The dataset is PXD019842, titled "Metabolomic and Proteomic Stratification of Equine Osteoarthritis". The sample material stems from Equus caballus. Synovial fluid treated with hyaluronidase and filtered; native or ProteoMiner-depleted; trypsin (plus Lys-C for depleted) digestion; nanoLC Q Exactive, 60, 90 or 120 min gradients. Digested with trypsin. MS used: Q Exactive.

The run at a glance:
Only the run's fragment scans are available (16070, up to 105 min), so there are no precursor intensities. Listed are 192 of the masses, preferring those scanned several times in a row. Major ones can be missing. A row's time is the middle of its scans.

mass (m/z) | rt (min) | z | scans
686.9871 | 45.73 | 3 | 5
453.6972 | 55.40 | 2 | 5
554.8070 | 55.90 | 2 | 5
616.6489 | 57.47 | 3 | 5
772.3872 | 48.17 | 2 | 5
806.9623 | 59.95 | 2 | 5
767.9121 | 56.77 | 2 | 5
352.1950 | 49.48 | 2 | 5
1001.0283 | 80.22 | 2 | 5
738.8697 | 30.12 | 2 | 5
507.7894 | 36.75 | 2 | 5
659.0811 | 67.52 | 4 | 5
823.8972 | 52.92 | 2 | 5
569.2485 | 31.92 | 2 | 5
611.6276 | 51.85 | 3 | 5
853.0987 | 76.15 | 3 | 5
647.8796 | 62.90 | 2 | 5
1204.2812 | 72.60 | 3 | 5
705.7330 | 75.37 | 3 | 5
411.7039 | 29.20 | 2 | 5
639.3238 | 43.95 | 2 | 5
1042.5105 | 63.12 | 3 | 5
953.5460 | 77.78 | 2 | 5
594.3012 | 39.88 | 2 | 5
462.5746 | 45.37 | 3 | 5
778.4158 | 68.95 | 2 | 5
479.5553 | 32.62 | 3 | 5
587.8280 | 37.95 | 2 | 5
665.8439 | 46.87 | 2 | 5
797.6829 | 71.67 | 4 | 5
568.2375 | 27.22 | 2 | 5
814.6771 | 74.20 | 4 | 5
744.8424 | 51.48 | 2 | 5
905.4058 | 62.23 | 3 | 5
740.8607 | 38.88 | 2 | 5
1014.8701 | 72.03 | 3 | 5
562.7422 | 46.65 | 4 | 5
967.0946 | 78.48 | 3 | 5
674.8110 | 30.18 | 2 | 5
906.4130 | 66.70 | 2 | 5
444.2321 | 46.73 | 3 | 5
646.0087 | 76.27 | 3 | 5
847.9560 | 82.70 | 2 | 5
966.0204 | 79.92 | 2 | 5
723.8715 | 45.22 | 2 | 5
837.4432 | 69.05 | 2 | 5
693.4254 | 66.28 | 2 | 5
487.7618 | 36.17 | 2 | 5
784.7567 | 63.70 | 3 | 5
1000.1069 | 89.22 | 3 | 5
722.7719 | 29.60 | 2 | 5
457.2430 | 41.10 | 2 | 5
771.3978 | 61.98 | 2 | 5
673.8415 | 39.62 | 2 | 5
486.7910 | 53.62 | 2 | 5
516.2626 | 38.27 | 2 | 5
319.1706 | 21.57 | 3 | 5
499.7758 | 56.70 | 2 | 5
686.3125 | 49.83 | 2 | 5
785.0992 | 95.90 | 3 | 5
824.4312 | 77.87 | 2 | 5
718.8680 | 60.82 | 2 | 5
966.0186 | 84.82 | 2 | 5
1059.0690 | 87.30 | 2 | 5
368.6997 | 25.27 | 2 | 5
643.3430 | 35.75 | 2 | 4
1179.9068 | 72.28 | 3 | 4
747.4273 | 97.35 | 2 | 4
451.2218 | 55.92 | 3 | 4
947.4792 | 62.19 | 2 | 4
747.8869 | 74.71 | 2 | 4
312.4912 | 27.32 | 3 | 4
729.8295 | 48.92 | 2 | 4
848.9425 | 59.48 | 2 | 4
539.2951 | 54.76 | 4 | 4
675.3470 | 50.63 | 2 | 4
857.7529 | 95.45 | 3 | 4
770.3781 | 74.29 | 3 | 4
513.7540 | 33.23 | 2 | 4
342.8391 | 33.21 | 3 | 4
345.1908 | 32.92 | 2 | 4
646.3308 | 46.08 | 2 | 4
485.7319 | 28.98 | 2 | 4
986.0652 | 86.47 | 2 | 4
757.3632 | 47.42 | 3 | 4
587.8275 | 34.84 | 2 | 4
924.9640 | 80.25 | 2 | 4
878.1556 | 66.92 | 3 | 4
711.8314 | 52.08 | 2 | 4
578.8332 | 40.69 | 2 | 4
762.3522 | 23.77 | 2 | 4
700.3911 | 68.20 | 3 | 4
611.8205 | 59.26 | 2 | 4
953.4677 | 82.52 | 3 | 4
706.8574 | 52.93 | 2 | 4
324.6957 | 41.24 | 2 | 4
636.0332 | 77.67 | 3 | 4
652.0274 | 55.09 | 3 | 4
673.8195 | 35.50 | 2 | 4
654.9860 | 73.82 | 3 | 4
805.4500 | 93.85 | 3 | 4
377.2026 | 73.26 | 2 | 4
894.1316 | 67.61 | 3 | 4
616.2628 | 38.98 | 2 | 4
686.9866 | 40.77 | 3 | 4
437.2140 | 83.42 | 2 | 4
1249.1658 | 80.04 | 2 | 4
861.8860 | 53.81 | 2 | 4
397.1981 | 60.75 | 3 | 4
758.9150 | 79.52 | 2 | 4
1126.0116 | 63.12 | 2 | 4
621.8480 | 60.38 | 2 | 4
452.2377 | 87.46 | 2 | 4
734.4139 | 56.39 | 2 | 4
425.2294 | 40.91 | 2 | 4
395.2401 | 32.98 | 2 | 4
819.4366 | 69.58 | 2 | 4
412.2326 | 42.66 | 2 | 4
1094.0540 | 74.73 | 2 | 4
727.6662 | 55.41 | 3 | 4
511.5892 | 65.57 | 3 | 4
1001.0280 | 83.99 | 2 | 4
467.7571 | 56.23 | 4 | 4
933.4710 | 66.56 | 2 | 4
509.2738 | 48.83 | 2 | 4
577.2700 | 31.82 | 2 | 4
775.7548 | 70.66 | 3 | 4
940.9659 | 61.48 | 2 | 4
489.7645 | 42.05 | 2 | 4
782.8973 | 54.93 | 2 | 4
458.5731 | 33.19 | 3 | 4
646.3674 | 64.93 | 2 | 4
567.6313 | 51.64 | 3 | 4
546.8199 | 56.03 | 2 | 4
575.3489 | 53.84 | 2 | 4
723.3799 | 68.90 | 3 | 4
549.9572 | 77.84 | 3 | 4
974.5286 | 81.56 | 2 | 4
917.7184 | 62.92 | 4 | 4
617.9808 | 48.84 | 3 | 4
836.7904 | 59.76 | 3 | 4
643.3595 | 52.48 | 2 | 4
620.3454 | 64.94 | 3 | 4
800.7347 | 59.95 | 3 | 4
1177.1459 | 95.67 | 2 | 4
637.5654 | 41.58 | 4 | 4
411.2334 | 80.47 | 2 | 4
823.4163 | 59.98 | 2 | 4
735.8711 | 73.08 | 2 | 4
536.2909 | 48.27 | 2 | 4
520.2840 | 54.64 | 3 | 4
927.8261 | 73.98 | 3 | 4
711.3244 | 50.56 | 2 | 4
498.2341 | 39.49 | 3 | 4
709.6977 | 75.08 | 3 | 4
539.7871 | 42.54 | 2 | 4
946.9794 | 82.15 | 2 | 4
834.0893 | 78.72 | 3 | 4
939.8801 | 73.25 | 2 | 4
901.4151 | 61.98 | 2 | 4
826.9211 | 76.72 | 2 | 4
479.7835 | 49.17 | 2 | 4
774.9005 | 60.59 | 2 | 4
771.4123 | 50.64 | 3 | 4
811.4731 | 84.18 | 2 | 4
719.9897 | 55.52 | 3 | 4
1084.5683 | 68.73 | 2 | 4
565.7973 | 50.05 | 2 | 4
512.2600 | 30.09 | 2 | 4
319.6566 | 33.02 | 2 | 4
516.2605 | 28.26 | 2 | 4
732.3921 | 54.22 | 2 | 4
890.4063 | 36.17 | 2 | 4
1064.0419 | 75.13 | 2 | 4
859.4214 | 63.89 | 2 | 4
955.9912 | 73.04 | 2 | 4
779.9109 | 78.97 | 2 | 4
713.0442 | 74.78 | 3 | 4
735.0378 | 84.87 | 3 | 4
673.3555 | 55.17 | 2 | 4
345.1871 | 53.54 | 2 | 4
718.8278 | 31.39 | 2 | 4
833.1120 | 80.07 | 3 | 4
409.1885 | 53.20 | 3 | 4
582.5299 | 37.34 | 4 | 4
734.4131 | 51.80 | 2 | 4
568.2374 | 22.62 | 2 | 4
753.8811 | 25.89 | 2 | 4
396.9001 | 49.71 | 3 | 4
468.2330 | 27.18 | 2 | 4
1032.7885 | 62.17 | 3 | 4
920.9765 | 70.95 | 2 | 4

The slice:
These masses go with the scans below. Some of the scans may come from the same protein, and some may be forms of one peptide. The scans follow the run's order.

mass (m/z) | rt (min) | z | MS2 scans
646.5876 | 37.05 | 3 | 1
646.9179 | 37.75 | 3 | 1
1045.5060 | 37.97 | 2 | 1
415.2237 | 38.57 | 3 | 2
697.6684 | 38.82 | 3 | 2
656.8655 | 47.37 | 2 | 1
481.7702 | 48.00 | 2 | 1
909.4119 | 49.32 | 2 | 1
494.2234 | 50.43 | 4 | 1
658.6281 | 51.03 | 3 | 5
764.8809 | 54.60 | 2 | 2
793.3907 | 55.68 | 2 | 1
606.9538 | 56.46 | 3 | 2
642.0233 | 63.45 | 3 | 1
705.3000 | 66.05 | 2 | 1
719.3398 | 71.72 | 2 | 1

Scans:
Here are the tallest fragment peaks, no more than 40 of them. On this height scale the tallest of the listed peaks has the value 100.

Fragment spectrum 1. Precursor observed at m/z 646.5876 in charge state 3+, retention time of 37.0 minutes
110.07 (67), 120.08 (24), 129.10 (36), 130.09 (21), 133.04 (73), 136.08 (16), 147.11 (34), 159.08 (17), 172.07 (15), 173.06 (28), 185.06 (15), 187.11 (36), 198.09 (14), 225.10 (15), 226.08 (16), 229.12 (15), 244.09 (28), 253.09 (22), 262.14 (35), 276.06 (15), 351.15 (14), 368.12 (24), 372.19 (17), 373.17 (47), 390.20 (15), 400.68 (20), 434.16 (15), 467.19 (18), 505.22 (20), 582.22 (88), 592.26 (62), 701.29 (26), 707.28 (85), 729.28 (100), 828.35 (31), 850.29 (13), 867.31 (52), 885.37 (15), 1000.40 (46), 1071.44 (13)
Ion assignments:
  147.11 y1 +K
  262.14 y2 +D
  390.20 y3 +Q
  505.22 y4 +D
  592.26 y5 +S
  707.28 y6 +D
  867.31 y7 +C(cam)
  434.16 y7++
  467.19 b4
  582.22 b5 +D
  729.28 b6 +F
  828.35 b7 +V
  885.37 b8 +G
  1000.40 b9 +D
  1071.44 b10 +A
  129.10 y1-H2O
  130.09 y1-NH3
  372.19 y3-H2O
  373.17 y3-NH3
  850.29 y7-NH3
  187.11 a2
  701.29 a6
  173.06 int(GD)
  225.10 int(DH-CO)
  244.09 int(DQ)
  253.09 int(DH)
  276.06 int(C(cam)D)
  368.12 int(DHD)
  110.07 imm. H
  120.08 imm. F
  133.04 imm. C(cam)
Proposed sequence: DVDHDFVGDAC(cam)DSDQDK
Reliability: 99%
Protein: Cartilage oligomeric matrix protein (COMP, F6U3D3)

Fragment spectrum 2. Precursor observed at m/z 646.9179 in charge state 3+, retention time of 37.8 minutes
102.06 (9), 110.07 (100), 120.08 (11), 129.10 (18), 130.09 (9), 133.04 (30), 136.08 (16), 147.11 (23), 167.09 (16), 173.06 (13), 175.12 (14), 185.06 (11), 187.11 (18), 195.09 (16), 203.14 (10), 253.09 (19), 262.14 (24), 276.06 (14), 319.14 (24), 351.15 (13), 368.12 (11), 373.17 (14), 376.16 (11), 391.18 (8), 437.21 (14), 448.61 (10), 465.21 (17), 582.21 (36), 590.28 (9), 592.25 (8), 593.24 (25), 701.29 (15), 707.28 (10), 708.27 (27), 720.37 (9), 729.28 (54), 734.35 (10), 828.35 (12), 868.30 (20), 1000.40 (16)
Against scan 1, the neutral mass is about 0.99 Da heavier. The peaks in common include scan 1's b5, b6, b7, b9, y1 and y2. Shifted by that mass: scan 1's y3 to 391.18, y5 to 593.24, y6 to 708.27, y7 to 868.30.
Ion assignments:
  147.11 y1 +K
  262.14 y2 +D
  391.18 y3 +Q(deam)
  593.24 y5 +SD
  708.27 y6 +D
  868.30 y7 +C(cam)
  582.21 b5
  729.28 b6 +F
  828.35 b7 +V
  1000.40 b9 +GD
  129.10 y1-H2O
  130.09 y1-NH3
  373.17 y3-H2O
  187.11 a2
  701.29 a6
  173.06 int(GD)
  253.09 int(DH)
  276.06 int(C(cam)D)
  368.12 int(DHD)
  110.07 imm. H
  120.08 imm. F
  133.04 imm. C(cam)
Proposed sequence: DVDHDFVGDAC(cam)DSDQ(deam)DK
Reliability: 99%
Protein: Cartilage oligomeric matrix protein (COMP, F6U3D3)

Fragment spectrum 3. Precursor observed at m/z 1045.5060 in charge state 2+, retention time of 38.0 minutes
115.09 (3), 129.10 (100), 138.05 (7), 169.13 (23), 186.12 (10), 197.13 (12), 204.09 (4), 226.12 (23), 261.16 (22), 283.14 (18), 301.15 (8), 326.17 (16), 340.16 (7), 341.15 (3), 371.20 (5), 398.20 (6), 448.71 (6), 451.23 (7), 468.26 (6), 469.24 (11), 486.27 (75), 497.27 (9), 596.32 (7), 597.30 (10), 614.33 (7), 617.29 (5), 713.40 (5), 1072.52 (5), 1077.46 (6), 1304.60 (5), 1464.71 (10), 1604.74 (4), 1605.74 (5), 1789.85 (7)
Ion assignments:
  261.16 y2 +NK
  486.27 y4 +PQ
  614.33 y5 +Q
  713.40 y6 +V
  1072.52 y9 +TEE
  1464.71 y13
  1789.85 y16 +PVE
  301.15 b3 +DGK
  398.20 b4 +P
  497.27 b5 +V
  1604.74 b15
  129.10 y1-H2O
  371.20 y3-H2O
  468.26 y4-H2O
  469.24 y4-NH3
  597.30 y5-NH3
  283.14 b3-H2O
  169.13 int(PV-CO)
  186.12 int(GK)
  197.13 int(PV)
  226.12 int(QP)
  326.17 int(PVE)
  340.16 int(PQN)
  617.29 int(PVESGF)
  1605.74 b15 isotope
Proposed sequence: DGKPVESGFTTEEVQPQNK
Reliability: 99%
Protein: Ig mu chain C region (IGHM, A0A3Q2H908)

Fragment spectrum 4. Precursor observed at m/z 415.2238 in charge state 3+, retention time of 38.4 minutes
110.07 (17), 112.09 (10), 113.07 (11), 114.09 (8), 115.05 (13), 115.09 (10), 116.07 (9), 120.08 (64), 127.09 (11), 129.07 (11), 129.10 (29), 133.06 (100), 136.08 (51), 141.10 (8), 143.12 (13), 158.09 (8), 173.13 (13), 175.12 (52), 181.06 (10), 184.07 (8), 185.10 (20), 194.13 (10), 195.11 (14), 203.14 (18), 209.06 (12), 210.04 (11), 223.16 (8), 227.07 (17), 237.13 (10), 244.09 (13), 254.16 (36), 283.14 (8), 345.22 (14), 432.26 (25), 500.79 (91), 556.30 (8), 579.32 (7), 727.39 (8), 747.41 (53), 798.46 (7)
Ion assignments:
  175.12 y1 +R
  345.22 y3 +AV
  432.26 y4 +S
  579.32 y5 +F
  747.41 y7 +PA
  500.79 y9++ +PR
  244.09 b2 +DQ
  158.09 y1-NH3
  556.30 y10-NH3++
  227.07 b2-NH3
  254.16 int(PR)
  112.09 imm. R-NH3
  120.08 imm. F
Proposed sequence: DQPRPAFSAVR
Reliability: 99%
Protein: Complement C1q subcomponent subunit A (C1QA, A0A9L0RPF6)

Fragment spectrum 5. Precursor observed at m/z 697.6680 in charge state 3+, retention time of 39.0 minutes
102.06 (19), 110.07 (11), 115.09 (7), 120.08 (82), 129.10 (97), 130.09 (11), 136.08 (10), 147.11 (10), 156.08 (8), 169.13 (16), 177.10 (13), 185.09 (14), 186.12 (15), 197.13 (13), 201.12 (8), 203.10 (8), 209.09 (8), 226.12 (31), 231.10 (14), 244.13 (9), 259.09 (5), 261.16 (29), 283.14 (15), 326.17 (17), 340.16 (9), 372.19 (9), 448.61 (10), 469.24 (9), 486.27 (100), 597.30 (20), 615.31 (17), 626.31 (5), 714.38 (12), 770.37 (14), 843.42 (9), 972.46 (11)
Relative to scan 3, the neutral mass is about 0.98 Da heavier. Shared peaks include that scan's y2 and y4. Shifted by that mass: scan 3's y5 to 615.31, y6 to 714.38.
Ion assignments:
  147.11 y1 +K
  261.16 y2 +N
  486.27 y4 +PQ
  615.31 y5 +Q(deam)
  714.38 y6 +V
  843.42 y7 +E
  972.46 y8 +E
  626.31 b6
  770.37 b8 +SG
  129.10 y1-H2O
  130.09 y1-NH3
  244.13 y2-NH3
  372.19 y3-NH3
  469.24 y4-NH3
  283.14 b3-H2O
  169.13 int(PV-CO)
  185.09 int(TT-H2O)
  186.12 int(GK)
  197.13 int(PV)
  203.10 int(TT)
  226.12 int(PQ)
  231.10 int(TE)
  259.09 int(EE)
  326.17 int(PVE)
  340.16 int(PQN)
  102.06 imm. E
  120.08 imm. F
Proposed sequence: DGKPVESGFTTEEVQ(deam)PQNK
Reliability: 98%
Protein: Ig mu chain C region (IGHM, A0A3Q2H908)

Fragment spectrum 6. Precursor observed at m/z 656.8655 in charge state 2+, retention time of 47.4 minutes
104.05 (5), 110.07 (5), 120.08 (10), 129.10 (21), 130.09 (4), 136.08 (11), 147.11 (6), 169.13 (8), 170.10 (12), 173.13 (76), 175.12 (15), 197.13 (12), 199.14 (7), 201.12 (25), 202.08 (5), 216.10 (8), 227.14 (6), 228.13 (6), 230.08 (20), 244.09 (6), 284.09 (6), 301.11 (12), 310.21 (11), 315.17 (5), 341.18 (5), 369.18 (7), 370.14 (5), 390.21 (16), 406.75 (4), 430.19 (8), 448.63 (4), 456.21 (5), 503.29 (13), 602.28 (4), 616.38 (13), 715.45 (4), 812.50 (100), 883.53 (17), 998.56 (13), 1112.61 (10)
Ion assignments:
  175.12 y1 +R
  390.21 y3 +SQ
  503.29 y4 +I
  616.38 y5 +L
  715.45 y6 +V
  812.50 y7 +P
  406.75 y7++
  883.53 y8 +A
  998.56 y9 +D
  1112.61 y10 +N
  201.12 b2 +SL
  315.17 b3 +N
  430.19 b4 +D
  173.13 a2
  169.13 int(PV-CO)
  197.13 int(PV)
  202.08 int(ND-CO)
  216.10 int(SQ)
  228.13 int(LN)
  230.08 int(ND)
  301.11 int(NDA)
  310.21 int(PVL)
Proposed sequence: SLNDAPVLISQR
Reliability: 99%
Protein: Complement component C9 (C9, P48770)

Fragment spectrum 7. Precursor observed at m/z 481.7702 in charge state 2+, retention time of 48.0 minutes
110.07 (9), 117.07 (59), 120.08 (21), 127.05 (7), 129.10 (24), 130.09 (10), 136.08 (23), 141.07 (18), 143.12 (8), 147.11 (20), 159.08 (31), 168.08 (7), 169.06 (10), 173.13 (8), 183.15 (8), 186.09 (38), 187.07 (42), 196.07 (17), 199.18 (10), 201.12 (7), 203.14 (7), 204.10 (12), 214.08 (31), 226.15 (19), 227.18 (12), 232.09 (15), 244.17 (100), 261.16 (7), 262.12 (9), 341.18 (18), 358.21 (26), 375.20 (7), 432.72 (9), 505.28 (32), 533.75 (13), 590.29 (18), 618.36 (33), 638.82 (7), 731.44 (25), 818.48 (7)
Ion assignments:
  147.11 y1 +K
  244.17 y2 +P
  358.21 y3 +N
  505.28 y4 +F
  618.36 y5 +L
  731.44 y6 +L
  818.48 y7 +S
  232.09 b2 +(cam)-SS
  129.10 y1-H2O
  130.09 y1-NH3
  226.15 y2-H2O
  341.18 y3-NH3
  214.08 b2-H2O
  117.07 a1
  204.10 a2
  173.13 int(SL-CO)
  199.18 int(LL-CO)
  201.12 int(SL)
  227.18 int(LL)
  261.16 int(LF)
  262.12 int(FN)
  375.20 int(LFN)
  120.08 imm. F
Proposed sequence: (cam)-SSLLFNPK
Reliability: 90%
Protein: Clusterin (CLU, Q29482)

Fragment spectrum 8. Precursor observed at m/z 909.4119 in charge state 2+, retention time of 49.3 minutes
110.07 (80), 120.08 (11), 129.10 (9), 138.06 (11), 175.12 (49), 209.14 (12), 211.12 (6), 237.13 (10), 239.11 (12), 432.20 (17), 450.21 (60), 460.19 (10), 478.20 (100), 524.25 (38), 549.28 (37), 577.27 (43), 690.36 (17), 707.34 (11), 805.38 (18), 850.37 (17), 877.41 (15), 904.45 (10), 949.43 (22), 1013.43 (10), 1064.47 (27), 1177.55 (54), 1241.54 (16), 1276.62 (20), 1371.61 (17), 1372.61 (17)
Ion assignments:
  175.12 y1 +R
  524.25 y4 +SFD
  1013.43 y8
  1241.54 y10 +LD
  478.20 b4
  577.27 b5 +V
  690.36 b6 +L
  805.38 b7 +D
  904.45 b8 +V
  850.37 y7-CH4SO
  949.43 y8-CH4SO
  1064.47 y9-CH4SO
  1177.55 y10-CH4SO
  1276.62 y11-CH4SO
  460.19 b4-H2O
  450.21 a4
  549.28 a5
  877.41 parent-CH4SO++
  209.14 int(HV-CO)
  211.12 int(TH-CO)
  237.13 int(HV)
  239.11 int(TH)
  110.07 imm. H
  120.08 imm. F
Proposed sequence: (pyro)-QQTHVLDVM(ox)QDSFDR
Reliability: 99%
Protein: Clusterin (CLU, Q29482)

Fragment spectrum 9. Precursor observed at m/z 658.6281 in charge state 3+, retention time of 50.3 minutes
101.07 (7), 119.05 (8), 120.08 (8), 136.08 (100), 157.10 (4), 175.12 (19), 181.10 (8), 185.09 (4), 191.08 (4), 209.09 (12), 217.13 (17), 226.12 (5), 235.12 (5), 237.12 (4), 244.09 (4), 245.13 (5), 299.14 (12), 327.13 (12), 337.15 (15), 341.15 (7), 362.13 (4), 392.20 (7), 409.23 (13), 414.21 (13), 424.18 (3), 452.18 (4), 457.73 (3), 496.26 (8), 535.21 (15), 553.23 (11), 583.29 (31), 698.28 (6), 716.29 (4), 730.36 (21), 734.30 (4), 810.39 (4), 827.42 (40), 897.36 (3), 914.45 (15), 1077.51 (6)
Ion assignments:
  175.12 y1 +R
  409.23 y3 +PH
  496.26 y4 +S
  583.29 y5 +S
  730.36 y6 +F
  827.42 y7 +P
  414.21 y7++
  914.45 y8 +S
  457.73 y8++
  1077.51 y9 +Y
  734.30 b6
  897.36 b7 +Y
  392.20 y3-NH3
  810.39 y7-NH3
  209.09 b2-H2O
  337.15 b3-H2O
  452.18 b4-H2O
  553.23 b5-H2O
  716.29 b6-H2O
  157.10 int(SP-CO)
  185.09 int(SP)
  217.13 int(PF-CO)
  226.12 int(PQ)
  235.12 int(PH)
  244.09 int(QD)
  245.13 int(PF)
  299.14 int(YY-CO)
  327.13 int(YY)
  341.15 int(PQD)
  101.07 imm. Q
  120.08 imm. F
  136.08 imm. Y
Proposed sequence: EPQDTYYYSPFSSPHR
Reliability: 99%
Protein: Clusterin (CLU, Q29482)

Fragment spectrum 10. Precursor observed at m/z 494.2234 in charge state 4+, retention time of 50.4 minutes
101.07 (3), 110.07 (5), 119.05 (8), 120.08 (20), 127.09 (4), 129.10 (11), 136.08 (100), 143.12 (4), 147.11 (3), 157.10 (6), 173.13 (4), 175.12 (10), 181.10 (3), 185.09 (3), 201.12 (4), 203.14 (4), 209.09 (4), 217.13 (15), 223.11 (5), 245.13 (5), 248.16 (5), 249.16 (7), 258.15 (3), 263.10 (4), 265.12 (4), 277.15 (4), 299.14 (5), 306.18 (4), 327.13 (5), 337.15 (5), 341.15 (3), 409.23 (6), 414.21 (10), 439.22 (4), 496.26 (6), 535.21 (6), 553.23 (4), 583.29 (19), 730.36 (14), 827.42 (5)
Same neutral mass as scan 9, at another charge and at about the same time. Shared peaks include scan 9's y1, y3, y4, y5, y6, y7 and y7++.
Ion assignments:
  175.12 y1 +R
  409.23 y3 +PH
  496.26 y4 +S
  583.29 y5 +S
  730.36 y6 +F
  827.42 y7 +P
  414.21 y7++
  209.09 b2-H2O
  337.15 b3-H2O
  553.23 b5-H2O
  157.10 int(SP-CO)
  185.09 int(SP)
  217.13 int(PF-CO)
  245.13 int(PF)
  265.12 int(TY)
  341.15 int(PQD)
  101.07 imm. Q
  110.07 imm. H
  120.08 imm. F
  136.08 imm. Y
Proposed sequence: EPQDTYYYSPFSSPHR
Reliability: 90%
Protein: Clusterin (CLU, Q29482)

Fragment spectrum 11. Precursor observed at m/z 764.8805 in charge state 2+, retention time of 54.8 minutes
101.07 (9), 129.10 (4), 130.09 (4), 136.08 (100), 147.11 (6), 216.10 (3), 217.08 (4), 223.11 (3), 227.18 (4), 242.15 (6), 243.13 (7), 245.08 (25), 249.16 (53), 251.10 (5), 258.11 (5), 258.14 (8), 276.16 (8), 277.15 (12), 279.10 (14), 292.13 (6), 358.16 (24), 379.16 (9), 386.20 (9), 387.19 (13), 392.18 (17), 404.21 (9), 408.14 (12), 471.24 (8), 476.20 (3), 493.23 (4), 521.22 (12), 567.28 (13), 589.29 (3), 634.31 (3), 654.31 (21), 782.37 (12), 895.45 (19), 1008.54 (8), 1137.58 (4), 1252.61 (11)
Ion assignments:
  147.11 y1 +K
  276.16 y2 +E
  404.21 y3 +Q
  567.28 y4 +Y
  654.31 y5 +S
  782.37 y6 +Q
  895.45 y7 +L
  1008.54 y8 +L
  1137.58 y9 +E
  1252.61 y10 +D
  277.15 b2 +LY
  392.18 b3 +D
  521.22 b4 +E
  634.31 b5 +L
  129.10 y1-H2O
  130.09 y1-NH3
  258.14 y2-H2O
  386.20 y3-H2O
  387.19 y3-NH3
  249.16 a2
  493.23 a4
  216.10 int(QS)
  217.08 int(DE-CO)
  223.11 int(SY-CO)
  227.18 int(LL)
  242.15 int(LQ)
  243.13 int(EL)
  245.08 int(DE)
  251.10 int(SY)
  258.11 int(QE)
  279.10 int(YD)
  292.13 int(YQ)
  358.16 int(DEL)
  379.16 int(QSY)
  408.14 int(YDE)
  471.24 int(DELL)
  101.07 imm. Q
  136.08 imm. Y
Proposed sequence: LYDELLQSYQEK
Reliability: 99%
Protein: Clusterin (CLU, Q29482)

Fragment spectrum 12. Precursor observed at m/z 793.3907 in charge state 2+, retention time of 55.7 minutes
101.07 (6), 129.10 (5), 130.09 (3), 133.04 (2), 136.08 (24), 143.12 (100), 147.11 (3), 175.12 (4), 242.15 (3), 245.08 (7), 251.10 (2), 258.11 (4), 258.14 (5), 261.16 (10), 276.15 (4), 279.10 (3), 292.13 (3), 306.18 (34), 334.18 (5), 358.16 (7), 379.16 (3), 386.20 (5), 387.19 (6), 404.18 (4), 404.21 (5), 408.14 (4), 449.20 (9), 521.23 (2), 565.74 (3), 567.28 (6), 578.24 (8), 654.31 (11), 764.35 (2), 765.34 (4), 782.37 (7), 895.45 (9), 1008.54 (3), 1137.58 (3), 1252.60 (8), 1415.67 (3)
Against scan 11, the neutral mass is about 57.02 Da heavier. The peaks in common include scan 11's y3, y4, y5, y6, y7, y8, y9 and y10. Shifted by that mass: that scan's b2 to 334.18, b3 to 449.20, b4 to 578.24.
Ion assignments:
  147.11 y1 +K
  276.15 y2 +E
  404.21 y3 +Q
  567.28 y4 +Y
  654.31 y5 +S
  782.37 y6 +Q
  895.45 y7 +L
  1008.54 y8 +L
  1137.58 y9 +E
  1252.60 y10 +D
  1415.67 y11 +Y
  334.18 b2 +(cam)-LY
  449.20 b3 +D
  578.24 b4 +E
  129.10 y1-H2O
  130.09 y1-NH3
  258.14 y2-H2O
  386.20 y3-H2O
  387.19 y3-NH3
  764.35 y6-H2O
  765.34 y6-NH3
  143.12 a1
  306.18 a2
  242.15 int(LQ)
  245.08 int(DE)
  251.10 int(SY)
  258.11 int(QE)
  279.10 int(YD)
  292.13 int(YQ)
  358.16 int(DEL)
  379.16 int(QSY)
  408.14 int(YDE)
  521.23 int(YDEL)
  101.07 imm. Q
  136.08 imm. Y
Proposed sequence: (cam)-LYDELLQSYQEK
Reliability: 85%
Protein: Clusterin (CLU, Q29482)

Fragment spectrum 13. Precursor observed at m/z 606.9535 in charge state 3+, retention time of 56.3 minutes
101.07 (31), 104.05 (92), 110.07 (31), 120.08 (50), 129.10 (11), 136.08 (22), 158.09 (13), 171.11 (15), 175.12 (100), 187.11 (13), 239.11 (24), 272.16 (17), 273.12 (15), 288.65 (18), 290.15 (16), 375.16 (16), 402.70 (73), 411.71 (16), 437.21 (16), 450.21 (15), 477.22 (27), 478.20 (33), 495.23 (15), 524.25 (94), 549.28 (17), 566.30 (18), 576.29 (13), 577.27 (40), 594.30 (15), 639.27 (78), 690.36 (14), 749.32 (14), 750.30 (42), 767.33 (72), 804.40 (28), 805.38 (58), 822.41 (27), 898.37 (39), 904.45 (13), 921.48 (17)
Ion assignments:
  175.12 y1 +R
  290.15 y2 +D
  437.21 y3 +F
  524.25 y4 +S
  639.27 y5 +D
  767.33 y6 +Q
  898.37 y7 +M
  495.23 b4
  594.30 b5 +V
  822.41 b7 +LD
  411.71 b7++
  921.48 b8 +V
  158.09 y1-NH3
  273.12 y2-NH3
  749.32 y6-H2O
  750.30 y6-NH3
  375.16 y6-H2O++
  239.11 b2-H2O
  477.22 b4-H2O
  478.20 b4-NH3
  576.29 b5-H2O
  577.27 b5-NH3
  288.65 b5-H2O++
  690.36 b6-NH3
  804.40 b7-H2O
  805.38 b7-NH3
  402.70 b7-H2O++
  904.45 b8-NH3
  101.07 a1
  104.05 imm. M
  110.07 imm. H
  120.08 imm. F
Proposed sequence: QQTHVLDVMQDSFDR
Reliability: 99%
Protein: Clusterin (CLU, Q29482)

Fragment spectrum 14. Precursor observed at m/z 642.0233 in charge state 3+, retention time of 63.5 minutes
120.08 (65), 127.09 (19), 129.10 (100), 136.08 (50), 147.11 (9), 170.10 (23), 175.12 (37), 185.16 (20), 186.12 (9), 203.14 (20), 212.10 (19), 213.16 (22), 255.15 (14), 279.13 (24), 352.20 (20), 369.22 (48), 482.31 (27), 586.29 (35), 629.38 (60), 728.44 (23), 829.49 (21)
Ion assignments:
  175.12 y1 +R
  369.22 y3 +PP
  482.31 y4 +I
  629.38 y5 +F
  728.44 y6 +V
  829.49 y7 +T
  213.16 b2 +VL
  255.15 y2-NH3
  352.20 y3-NH3
  185.16 a2
  212.10 int(PN)
  120.08 imm. F
Proposed sequence: VLIQDESPNVTVFIPPR
Reliability: 90%
Protein: Ig mu chain C region (IGHM, A0A3Q2H908)

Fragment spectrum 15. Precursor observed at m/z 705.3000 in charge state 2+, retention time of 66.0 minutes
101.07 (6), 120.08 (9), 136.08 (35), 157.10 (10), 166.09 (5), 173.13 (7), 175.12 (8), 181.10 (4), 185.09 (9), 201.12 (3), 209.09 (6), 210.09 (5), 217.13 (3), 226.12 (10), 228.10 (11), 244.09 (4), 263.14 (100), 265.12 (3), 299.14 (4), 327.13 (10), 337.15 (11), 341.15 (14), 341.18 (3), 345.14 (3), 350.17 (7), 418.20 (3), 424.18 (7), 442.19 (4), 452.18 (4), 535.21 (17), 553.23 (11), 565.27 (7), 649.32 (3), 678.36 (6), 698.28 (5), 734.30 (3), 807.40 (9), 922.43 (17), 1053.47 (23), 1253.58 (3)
Relative to scan 9, this peptide measures about 564.28 Da lighter. Shared peaks include that scan's b6. Shifted by that mass: that scan's y6 to 166.09 (y1 here), y7 to 263.14 (y2 here), y8 to 350.17 (y3 here).
Ion assignments:
  166.09 y1 +F
  263.14 y2 +P
  350.17 y3 +S
  734.30 b6
  209.09 b2-H2O
  337.15 b3-H2O
  452.18 b4-H2O
  553.23 b5-H2O
  157.10 int(SP-CO)
  185.09 int(SP)
  226.12 int(PQ)
  244.09 int(QD)
  265.12 int(TY)
  327.13 int(QDT-H2O)
  341.15 int(PQD)
  345.14 int(QDT)
  442.19 int(PQDT)
  101.07 imm. Q
  120.08 imm. F
  136.08 imm. Y
Proposed sequence: EPQDTYYYSPF
Reliability: 90%
Protein: Clusterin (CLU, Q29482)

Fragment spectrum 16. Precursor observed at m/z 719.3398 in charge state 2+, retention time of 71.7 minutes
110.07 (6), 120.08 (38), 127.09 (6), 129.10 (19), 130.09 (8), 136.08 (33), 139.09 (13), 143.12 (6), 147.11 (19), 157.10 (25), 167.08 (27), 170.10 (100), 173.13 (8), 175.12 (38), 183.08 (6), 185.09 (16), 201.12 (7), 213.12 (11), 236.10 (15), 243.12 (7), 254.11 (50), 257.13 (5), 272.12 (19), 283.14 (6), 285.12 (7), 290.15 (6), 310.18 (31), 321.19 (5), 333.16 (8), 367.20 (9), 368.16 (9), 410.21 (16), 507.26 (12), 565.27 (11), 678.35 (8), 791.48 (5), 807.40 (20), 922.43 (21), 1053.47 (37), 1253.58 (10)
Ion assignments:
  175.12 y1 +R
  290.15 y2 +D
  565.27 y4 +FQ
  678.35 y5 +L
  807.40 y6 +E
  922.43 y7 +D
  1053.47 y8 +M
  1253.58 y10 +SI
  185.09 b2 +(+26)-AS
  272.12 b3 +S
  167.08 b2-H2O
  254.11 b3-H2O
  367.20 b4-H2O
  157.10 a2
  173.13 int(SI-CO)
  201.12 int(SI)
  120.08 imm. F
Proposed sequence: (+26)-ASSIMDELFQDR
Reliability: 85%
Protein: Clusterin (CLU, Q29482)

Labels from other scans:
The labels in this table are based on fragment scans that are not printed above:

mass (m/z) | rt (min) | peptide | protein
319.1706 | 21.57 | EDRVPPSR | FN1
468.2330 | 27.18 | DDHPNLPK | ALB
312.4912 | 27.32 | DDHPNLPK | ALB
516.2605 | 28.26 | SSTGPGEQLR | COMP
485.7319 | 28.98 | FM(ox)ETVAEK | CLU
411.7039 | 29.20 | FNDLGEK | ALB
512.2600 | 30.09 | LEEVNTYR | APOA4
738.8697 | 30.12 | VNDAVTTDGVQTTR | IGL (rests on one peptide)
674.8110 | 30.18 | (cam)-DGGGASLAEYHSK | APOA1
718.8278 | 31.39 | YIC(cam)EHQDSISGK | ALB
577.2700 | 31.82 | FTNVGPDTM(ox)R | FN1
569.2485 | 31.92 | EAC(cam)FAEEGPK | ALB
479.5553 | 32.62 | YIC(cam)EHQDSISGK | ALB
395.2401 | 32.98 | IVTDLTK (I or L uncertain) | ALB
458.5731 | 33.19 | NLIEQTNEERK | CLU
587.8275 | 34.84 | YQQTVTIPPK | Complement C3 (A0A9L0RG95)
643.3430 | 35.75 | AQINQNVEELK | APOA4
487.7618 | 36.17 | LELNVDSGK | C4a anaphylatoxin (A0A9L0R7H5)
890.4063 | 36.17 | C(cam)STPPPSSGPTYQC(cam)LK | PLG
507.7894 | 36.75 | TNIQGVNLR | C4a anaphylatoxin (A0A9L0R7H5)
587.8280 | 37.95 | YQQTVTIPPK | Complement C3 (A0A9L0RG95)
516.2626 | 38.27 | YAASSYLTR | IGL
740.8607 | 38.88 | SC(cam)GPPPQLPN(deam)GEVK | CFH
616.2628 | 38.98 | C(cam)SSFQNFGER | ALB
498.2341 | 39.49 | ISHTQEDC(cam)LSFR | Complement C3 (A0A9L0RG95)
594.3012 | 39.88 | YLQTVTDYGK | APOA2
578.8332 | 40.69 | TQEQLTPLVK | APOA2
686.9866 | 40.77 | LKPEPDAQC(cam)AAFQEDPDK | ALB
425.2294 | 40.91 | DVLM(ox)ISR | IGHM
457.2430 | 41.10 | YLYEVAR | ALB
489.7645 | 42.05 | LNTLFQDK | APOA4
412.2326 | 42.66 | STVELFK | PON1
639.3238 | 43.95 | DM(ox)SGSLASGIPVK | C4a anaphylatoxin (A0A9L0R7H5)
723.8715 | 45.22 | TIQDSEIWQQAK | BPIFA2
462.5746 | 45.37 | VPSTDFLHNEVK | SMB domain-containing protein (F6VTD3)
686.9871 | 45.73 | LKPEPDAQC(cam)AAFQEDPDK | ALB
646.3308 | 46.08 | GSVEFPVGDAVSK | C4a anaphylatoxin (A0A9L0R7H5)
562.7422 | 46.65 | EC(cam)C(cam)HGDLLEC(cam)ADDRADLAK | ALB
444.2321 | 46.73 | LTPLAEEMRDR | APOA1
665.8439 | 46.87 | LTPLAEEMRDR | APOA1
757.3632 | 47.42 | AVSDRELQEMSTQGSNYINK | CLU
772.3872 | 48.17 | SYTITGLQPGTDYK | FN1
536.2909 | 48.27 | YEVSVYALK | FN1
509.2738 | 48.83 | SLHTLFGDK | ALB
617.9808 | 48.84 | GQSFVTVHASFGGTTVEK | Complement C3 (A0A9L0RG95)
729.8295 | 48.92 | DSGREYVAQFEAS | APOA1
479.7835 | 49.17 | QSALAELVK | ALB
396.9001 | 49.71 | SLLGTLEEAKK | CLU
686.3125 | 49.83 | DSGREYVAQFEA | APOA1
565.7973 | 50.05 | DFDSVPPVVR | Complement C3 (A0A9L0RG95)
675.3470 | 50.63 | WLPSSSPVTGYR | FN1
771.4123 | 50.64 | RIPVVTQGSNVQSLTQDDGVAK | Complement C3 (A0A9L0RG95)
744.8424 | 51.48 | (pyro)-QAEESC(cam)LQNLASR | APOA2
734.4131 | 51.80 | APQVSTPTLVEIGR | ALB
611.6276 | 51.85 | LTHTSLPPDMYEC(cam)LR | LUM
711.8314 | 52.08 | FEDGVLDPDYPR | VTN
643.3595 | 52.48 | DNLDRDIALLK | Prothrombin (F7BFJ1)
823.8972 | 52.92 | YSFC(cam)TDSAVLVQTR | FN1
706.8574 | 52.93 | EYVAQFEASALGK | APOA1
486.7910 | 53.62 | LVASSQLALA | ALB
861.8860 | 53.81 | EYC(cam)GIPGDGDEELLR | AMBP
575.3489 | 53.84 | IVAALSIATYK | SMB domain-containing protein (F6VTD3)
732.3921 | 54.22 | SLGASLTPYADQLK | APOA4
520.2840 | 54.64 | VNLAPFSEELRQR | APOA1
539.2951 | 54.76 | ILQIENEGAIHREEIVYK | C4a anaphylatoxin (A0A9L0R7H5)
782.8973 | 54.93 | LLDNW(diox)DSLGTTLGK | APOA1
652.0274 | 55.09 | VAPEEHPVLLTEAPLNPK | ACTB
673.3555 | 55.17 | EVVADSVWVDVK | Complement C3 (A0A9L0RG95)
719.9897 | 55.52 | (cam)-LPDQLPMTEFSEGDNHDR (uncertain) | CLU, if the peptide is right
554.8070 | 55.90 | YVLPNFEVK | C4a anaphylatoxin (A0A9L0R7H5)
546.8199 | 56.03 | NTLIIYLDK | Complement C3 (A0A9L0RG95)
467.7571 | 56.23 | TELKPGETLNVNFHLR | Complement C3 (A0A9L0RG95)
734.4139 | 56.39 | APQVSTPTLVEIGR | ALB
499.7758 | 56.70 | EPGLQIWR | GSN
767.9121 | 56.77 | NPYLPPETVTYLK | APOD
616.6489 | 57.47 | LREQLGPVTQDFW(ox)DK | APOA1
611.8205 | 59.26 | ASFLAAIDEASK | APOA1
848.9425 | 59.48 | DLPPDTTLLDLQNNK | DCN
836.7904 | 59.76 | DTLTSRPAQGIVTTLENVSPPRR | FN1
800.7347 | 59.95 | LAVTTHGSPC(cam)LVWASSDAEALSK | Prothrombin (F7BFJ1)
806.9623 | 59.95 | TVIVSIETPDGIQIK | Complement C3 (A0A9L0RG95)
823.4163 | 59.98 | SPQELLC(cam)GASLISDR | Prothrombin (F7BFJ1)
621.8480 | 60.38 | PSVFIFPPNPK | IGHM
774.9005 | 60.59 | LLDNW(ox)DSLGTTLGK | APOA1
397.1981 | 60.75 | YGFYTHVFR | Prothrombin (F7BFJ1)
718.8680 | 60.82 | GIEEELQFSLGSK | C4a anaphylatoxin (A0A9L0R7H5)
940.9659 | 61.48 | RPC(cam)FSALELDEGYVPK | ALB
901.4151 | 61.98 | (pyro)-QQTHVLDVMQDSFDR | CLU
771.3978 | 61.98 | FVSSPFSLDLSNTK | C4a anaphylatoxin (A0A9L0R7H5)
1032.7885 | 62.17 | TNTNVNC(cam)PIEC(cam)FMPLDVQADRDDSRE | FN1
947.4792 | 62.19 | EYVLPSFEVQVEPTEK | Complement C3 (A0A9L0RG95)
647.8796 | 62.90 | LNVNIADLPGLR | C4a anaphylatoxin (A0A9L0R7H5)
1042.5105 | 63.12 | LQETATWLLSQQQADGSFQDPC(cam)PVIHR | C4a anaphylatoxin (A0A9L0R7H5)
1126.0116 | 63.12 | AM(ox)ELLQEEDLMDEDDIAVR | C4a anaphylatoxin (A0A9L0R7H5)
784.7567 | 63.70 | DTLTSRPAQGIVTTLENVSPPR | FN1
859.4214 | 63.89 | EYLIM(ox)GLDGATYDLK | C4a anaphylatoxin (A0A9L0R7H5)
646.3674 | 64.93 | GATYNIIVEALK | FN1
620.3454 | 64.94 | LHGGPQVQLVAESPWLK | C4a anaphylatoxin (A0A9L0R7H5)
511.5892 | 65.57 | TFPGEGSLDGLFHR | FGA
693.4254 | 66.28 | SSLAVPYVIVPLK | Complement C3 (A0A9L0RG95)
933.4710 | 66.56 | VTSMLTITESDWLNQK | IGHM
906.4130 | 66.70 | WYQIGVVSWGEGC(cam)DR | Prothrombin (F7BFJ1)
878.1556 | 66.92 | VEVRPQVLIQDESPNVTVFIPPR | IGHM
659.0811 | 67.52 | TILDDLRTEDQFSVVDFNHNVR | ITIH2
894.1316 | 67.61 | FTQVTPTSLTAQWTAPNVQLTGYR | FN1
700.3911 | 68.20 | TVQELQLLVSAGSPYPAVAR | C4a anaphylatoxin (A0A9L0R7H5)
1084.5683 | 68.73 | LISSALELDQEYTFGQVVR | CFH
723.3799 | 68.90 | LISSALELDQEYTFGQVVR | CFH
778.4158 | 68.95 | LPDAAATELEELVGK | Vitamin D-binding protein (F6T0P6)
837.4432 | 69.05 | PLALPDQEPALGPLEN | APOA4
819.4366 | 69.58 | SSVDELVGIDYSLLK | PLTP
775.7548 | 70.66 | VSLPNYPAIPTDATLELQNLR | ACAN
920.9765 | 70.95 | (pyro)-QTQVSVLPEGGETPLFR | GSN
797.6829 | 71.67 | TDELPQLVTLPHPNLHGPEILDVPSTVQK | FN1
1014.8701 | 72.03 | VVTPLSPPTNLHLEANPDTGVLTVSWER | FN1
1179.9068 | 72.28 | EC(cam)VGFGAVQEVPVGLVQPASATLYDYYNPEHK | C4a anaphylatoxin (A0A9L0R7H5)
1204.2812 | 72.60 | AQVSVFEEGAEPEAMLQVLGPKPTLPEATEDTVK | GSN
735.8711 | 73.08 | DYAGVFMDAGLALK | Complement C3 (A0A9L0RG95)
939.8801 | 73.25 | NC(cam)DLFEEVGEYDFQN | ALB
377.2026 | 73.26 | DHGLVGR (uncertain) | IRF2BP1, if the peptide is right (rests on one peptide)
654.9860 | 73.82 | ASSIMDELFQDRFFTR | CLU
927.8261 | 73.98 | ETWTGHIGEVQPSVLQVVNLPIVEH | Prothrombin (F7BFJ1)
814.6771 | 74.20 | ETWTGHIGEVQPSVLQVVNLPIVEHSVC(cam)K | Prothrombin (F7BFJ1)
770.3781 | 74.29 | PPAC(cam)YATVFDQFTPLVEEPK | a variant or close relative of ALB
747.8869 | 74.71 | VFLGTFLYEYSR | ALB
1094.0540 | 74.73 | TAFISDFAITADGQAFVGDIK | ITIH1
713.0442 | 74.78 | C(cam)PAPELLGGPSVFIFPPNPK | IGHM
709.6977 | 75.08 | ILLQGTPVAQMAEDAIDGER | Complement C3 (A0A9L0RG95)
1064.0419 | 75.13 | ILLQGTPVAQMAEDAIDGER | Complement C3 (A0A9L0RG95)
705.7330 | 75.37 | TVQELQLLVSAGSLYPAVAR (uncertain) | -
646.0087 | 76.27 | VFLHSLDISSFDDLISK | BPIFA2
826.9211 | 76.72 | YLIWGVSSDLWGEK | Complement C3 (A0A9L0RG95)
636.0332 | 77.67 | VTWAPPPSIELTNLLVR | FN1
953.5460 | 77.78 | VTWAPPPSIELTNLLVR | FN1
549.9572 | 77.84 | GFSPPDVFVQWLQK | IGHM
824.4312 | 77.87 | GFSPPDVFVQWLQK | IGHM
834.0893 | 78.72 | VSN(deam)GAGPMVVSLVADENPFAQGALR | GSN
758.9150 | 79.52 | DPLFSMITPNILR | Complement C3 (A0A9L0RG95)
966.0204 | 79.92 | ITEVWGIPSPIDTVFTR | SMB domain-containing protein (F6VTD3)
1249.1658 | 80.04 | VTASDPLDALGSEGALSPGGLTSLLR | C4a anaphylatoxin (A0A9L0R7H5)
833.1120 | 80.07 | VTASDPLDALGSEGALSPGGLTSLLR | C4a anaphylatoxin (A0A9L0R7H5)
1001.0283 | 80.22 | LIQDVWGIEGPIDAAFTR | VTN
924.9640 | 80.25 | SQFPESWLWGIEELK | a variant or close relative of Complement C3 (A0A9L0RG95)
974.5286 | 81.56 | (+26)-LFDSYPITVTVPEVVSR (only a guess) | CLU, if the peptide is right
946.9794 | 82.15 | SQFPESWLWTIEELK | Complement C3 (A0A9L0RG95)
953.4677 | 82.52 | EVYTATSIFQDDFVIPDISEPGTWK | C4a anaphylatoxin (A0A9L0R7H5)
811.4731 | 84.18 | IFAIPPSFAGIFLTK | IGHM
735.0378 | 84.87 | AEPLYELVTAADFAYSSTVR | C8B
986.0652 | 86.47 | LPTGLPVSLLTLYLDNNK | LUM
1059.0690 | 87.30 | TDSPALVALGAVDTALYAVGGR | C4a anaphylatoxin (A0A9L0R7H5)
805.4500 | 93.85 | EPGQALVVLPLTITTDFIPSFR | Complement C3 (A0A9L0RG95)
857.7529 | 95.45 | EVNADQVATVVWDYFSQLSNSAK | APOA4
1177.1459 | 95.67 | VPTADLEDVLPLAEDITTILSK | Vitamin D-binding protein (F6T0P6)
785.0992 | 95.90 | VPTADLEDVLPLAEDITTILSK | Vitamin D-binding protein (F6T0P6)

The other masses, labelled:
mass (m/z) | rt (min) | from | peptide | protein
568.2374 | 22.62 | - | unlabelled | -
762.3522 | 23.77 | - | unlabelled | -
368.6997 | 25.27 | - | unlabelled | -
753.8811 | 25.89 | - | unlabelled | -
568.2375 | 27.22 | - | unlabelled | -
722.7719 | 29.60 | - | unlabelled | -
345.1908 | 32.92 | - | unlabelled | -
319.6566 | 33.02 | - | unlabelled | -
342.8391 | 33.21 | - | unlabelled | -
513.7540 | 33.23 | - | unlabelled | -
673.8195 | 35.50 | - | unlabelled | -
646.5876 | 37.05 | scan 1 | DVDHDFVGDAC(cam)DSDQDK | COMP
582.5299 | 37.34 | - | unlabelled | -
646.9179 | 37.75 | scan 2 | DVDHDFVGDAC(cam)DSDQ(deam)DK | COMP
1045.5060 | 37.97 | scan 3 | DGKPVESGFTTEEVQPQNK | IGHM
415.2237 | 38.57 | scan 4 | DQPRPAFSAVR | C1QA
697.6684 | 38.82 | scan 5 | DGKPVESGFTTEEVQ(deam)PQNK | IGHM
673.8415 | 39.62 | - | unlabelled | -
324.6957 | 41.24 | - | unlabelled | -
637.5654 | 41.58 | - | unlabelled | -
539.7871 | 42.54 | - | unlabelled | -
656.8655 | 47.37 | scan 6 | SLNDAPVLISQR | C9
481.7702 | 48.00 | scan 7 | (cam)-SSLLFNPK | CLU
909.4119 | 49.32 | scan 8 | (pyro)-QQTHVLDVM(ox)QDSFDR | CLU
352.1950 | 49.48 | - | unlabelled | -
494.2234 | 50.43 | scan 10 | EPQDTYYYSPFSSPHR | CLU
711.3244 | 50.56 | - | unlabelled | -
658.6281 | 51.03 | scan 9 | EPQDTYYYSPFSSPHR | CLU
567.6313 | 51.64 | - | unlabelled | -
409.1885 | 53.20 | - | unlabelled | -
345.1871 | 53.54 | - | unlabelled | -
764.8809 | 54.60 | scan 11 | LYDELLQSYQEK | CLU
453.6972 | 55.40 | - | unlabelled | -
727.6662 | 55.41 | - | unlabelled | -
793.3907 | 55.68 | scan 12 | (cam)-LYDELLQSYQEK | CLU
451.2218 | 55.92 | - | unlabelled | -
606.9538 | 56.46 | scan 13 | QQTHVLDVMQDSFDR | CLU
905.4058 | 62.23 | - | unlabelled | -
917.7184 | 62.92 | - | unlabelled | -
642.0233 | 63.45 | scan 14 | VLIQDESPNVTVFIPPR | IGHM
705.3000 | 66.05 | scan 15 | EPQDTYYYSPF | CLU
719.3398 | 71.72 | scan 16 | (+26)-ASSIMDELFQDR | CLU
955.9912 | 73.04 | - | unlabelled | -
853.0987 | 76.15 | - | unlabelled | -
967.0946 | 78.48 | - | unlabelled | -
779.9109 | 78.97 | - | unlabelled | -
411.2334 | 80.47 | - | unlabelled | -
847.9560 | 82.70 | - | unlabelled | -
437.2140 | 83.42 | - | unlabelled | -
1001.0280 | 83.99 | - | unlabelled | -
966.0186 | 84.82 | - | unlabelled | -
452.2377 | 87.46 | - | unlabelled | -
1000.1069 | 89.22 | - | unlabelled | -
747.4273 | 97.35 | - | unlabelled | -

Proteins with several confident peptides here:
- Scans 3, 5 and 14: 2 peptides of Ig mu chain C region (IGHM, A0A3Q2H908). These scans cover residues 230-246 and 278-296 of its 601 residues.
- Scans 7, 8, 9, 10, 11, 12, 13, 15 and 16: 6 peptides of Clusterin (CLU, Q29482). These scans cover residues 167-193, 198-213, 215-222 and 340-351 of its 449 residues.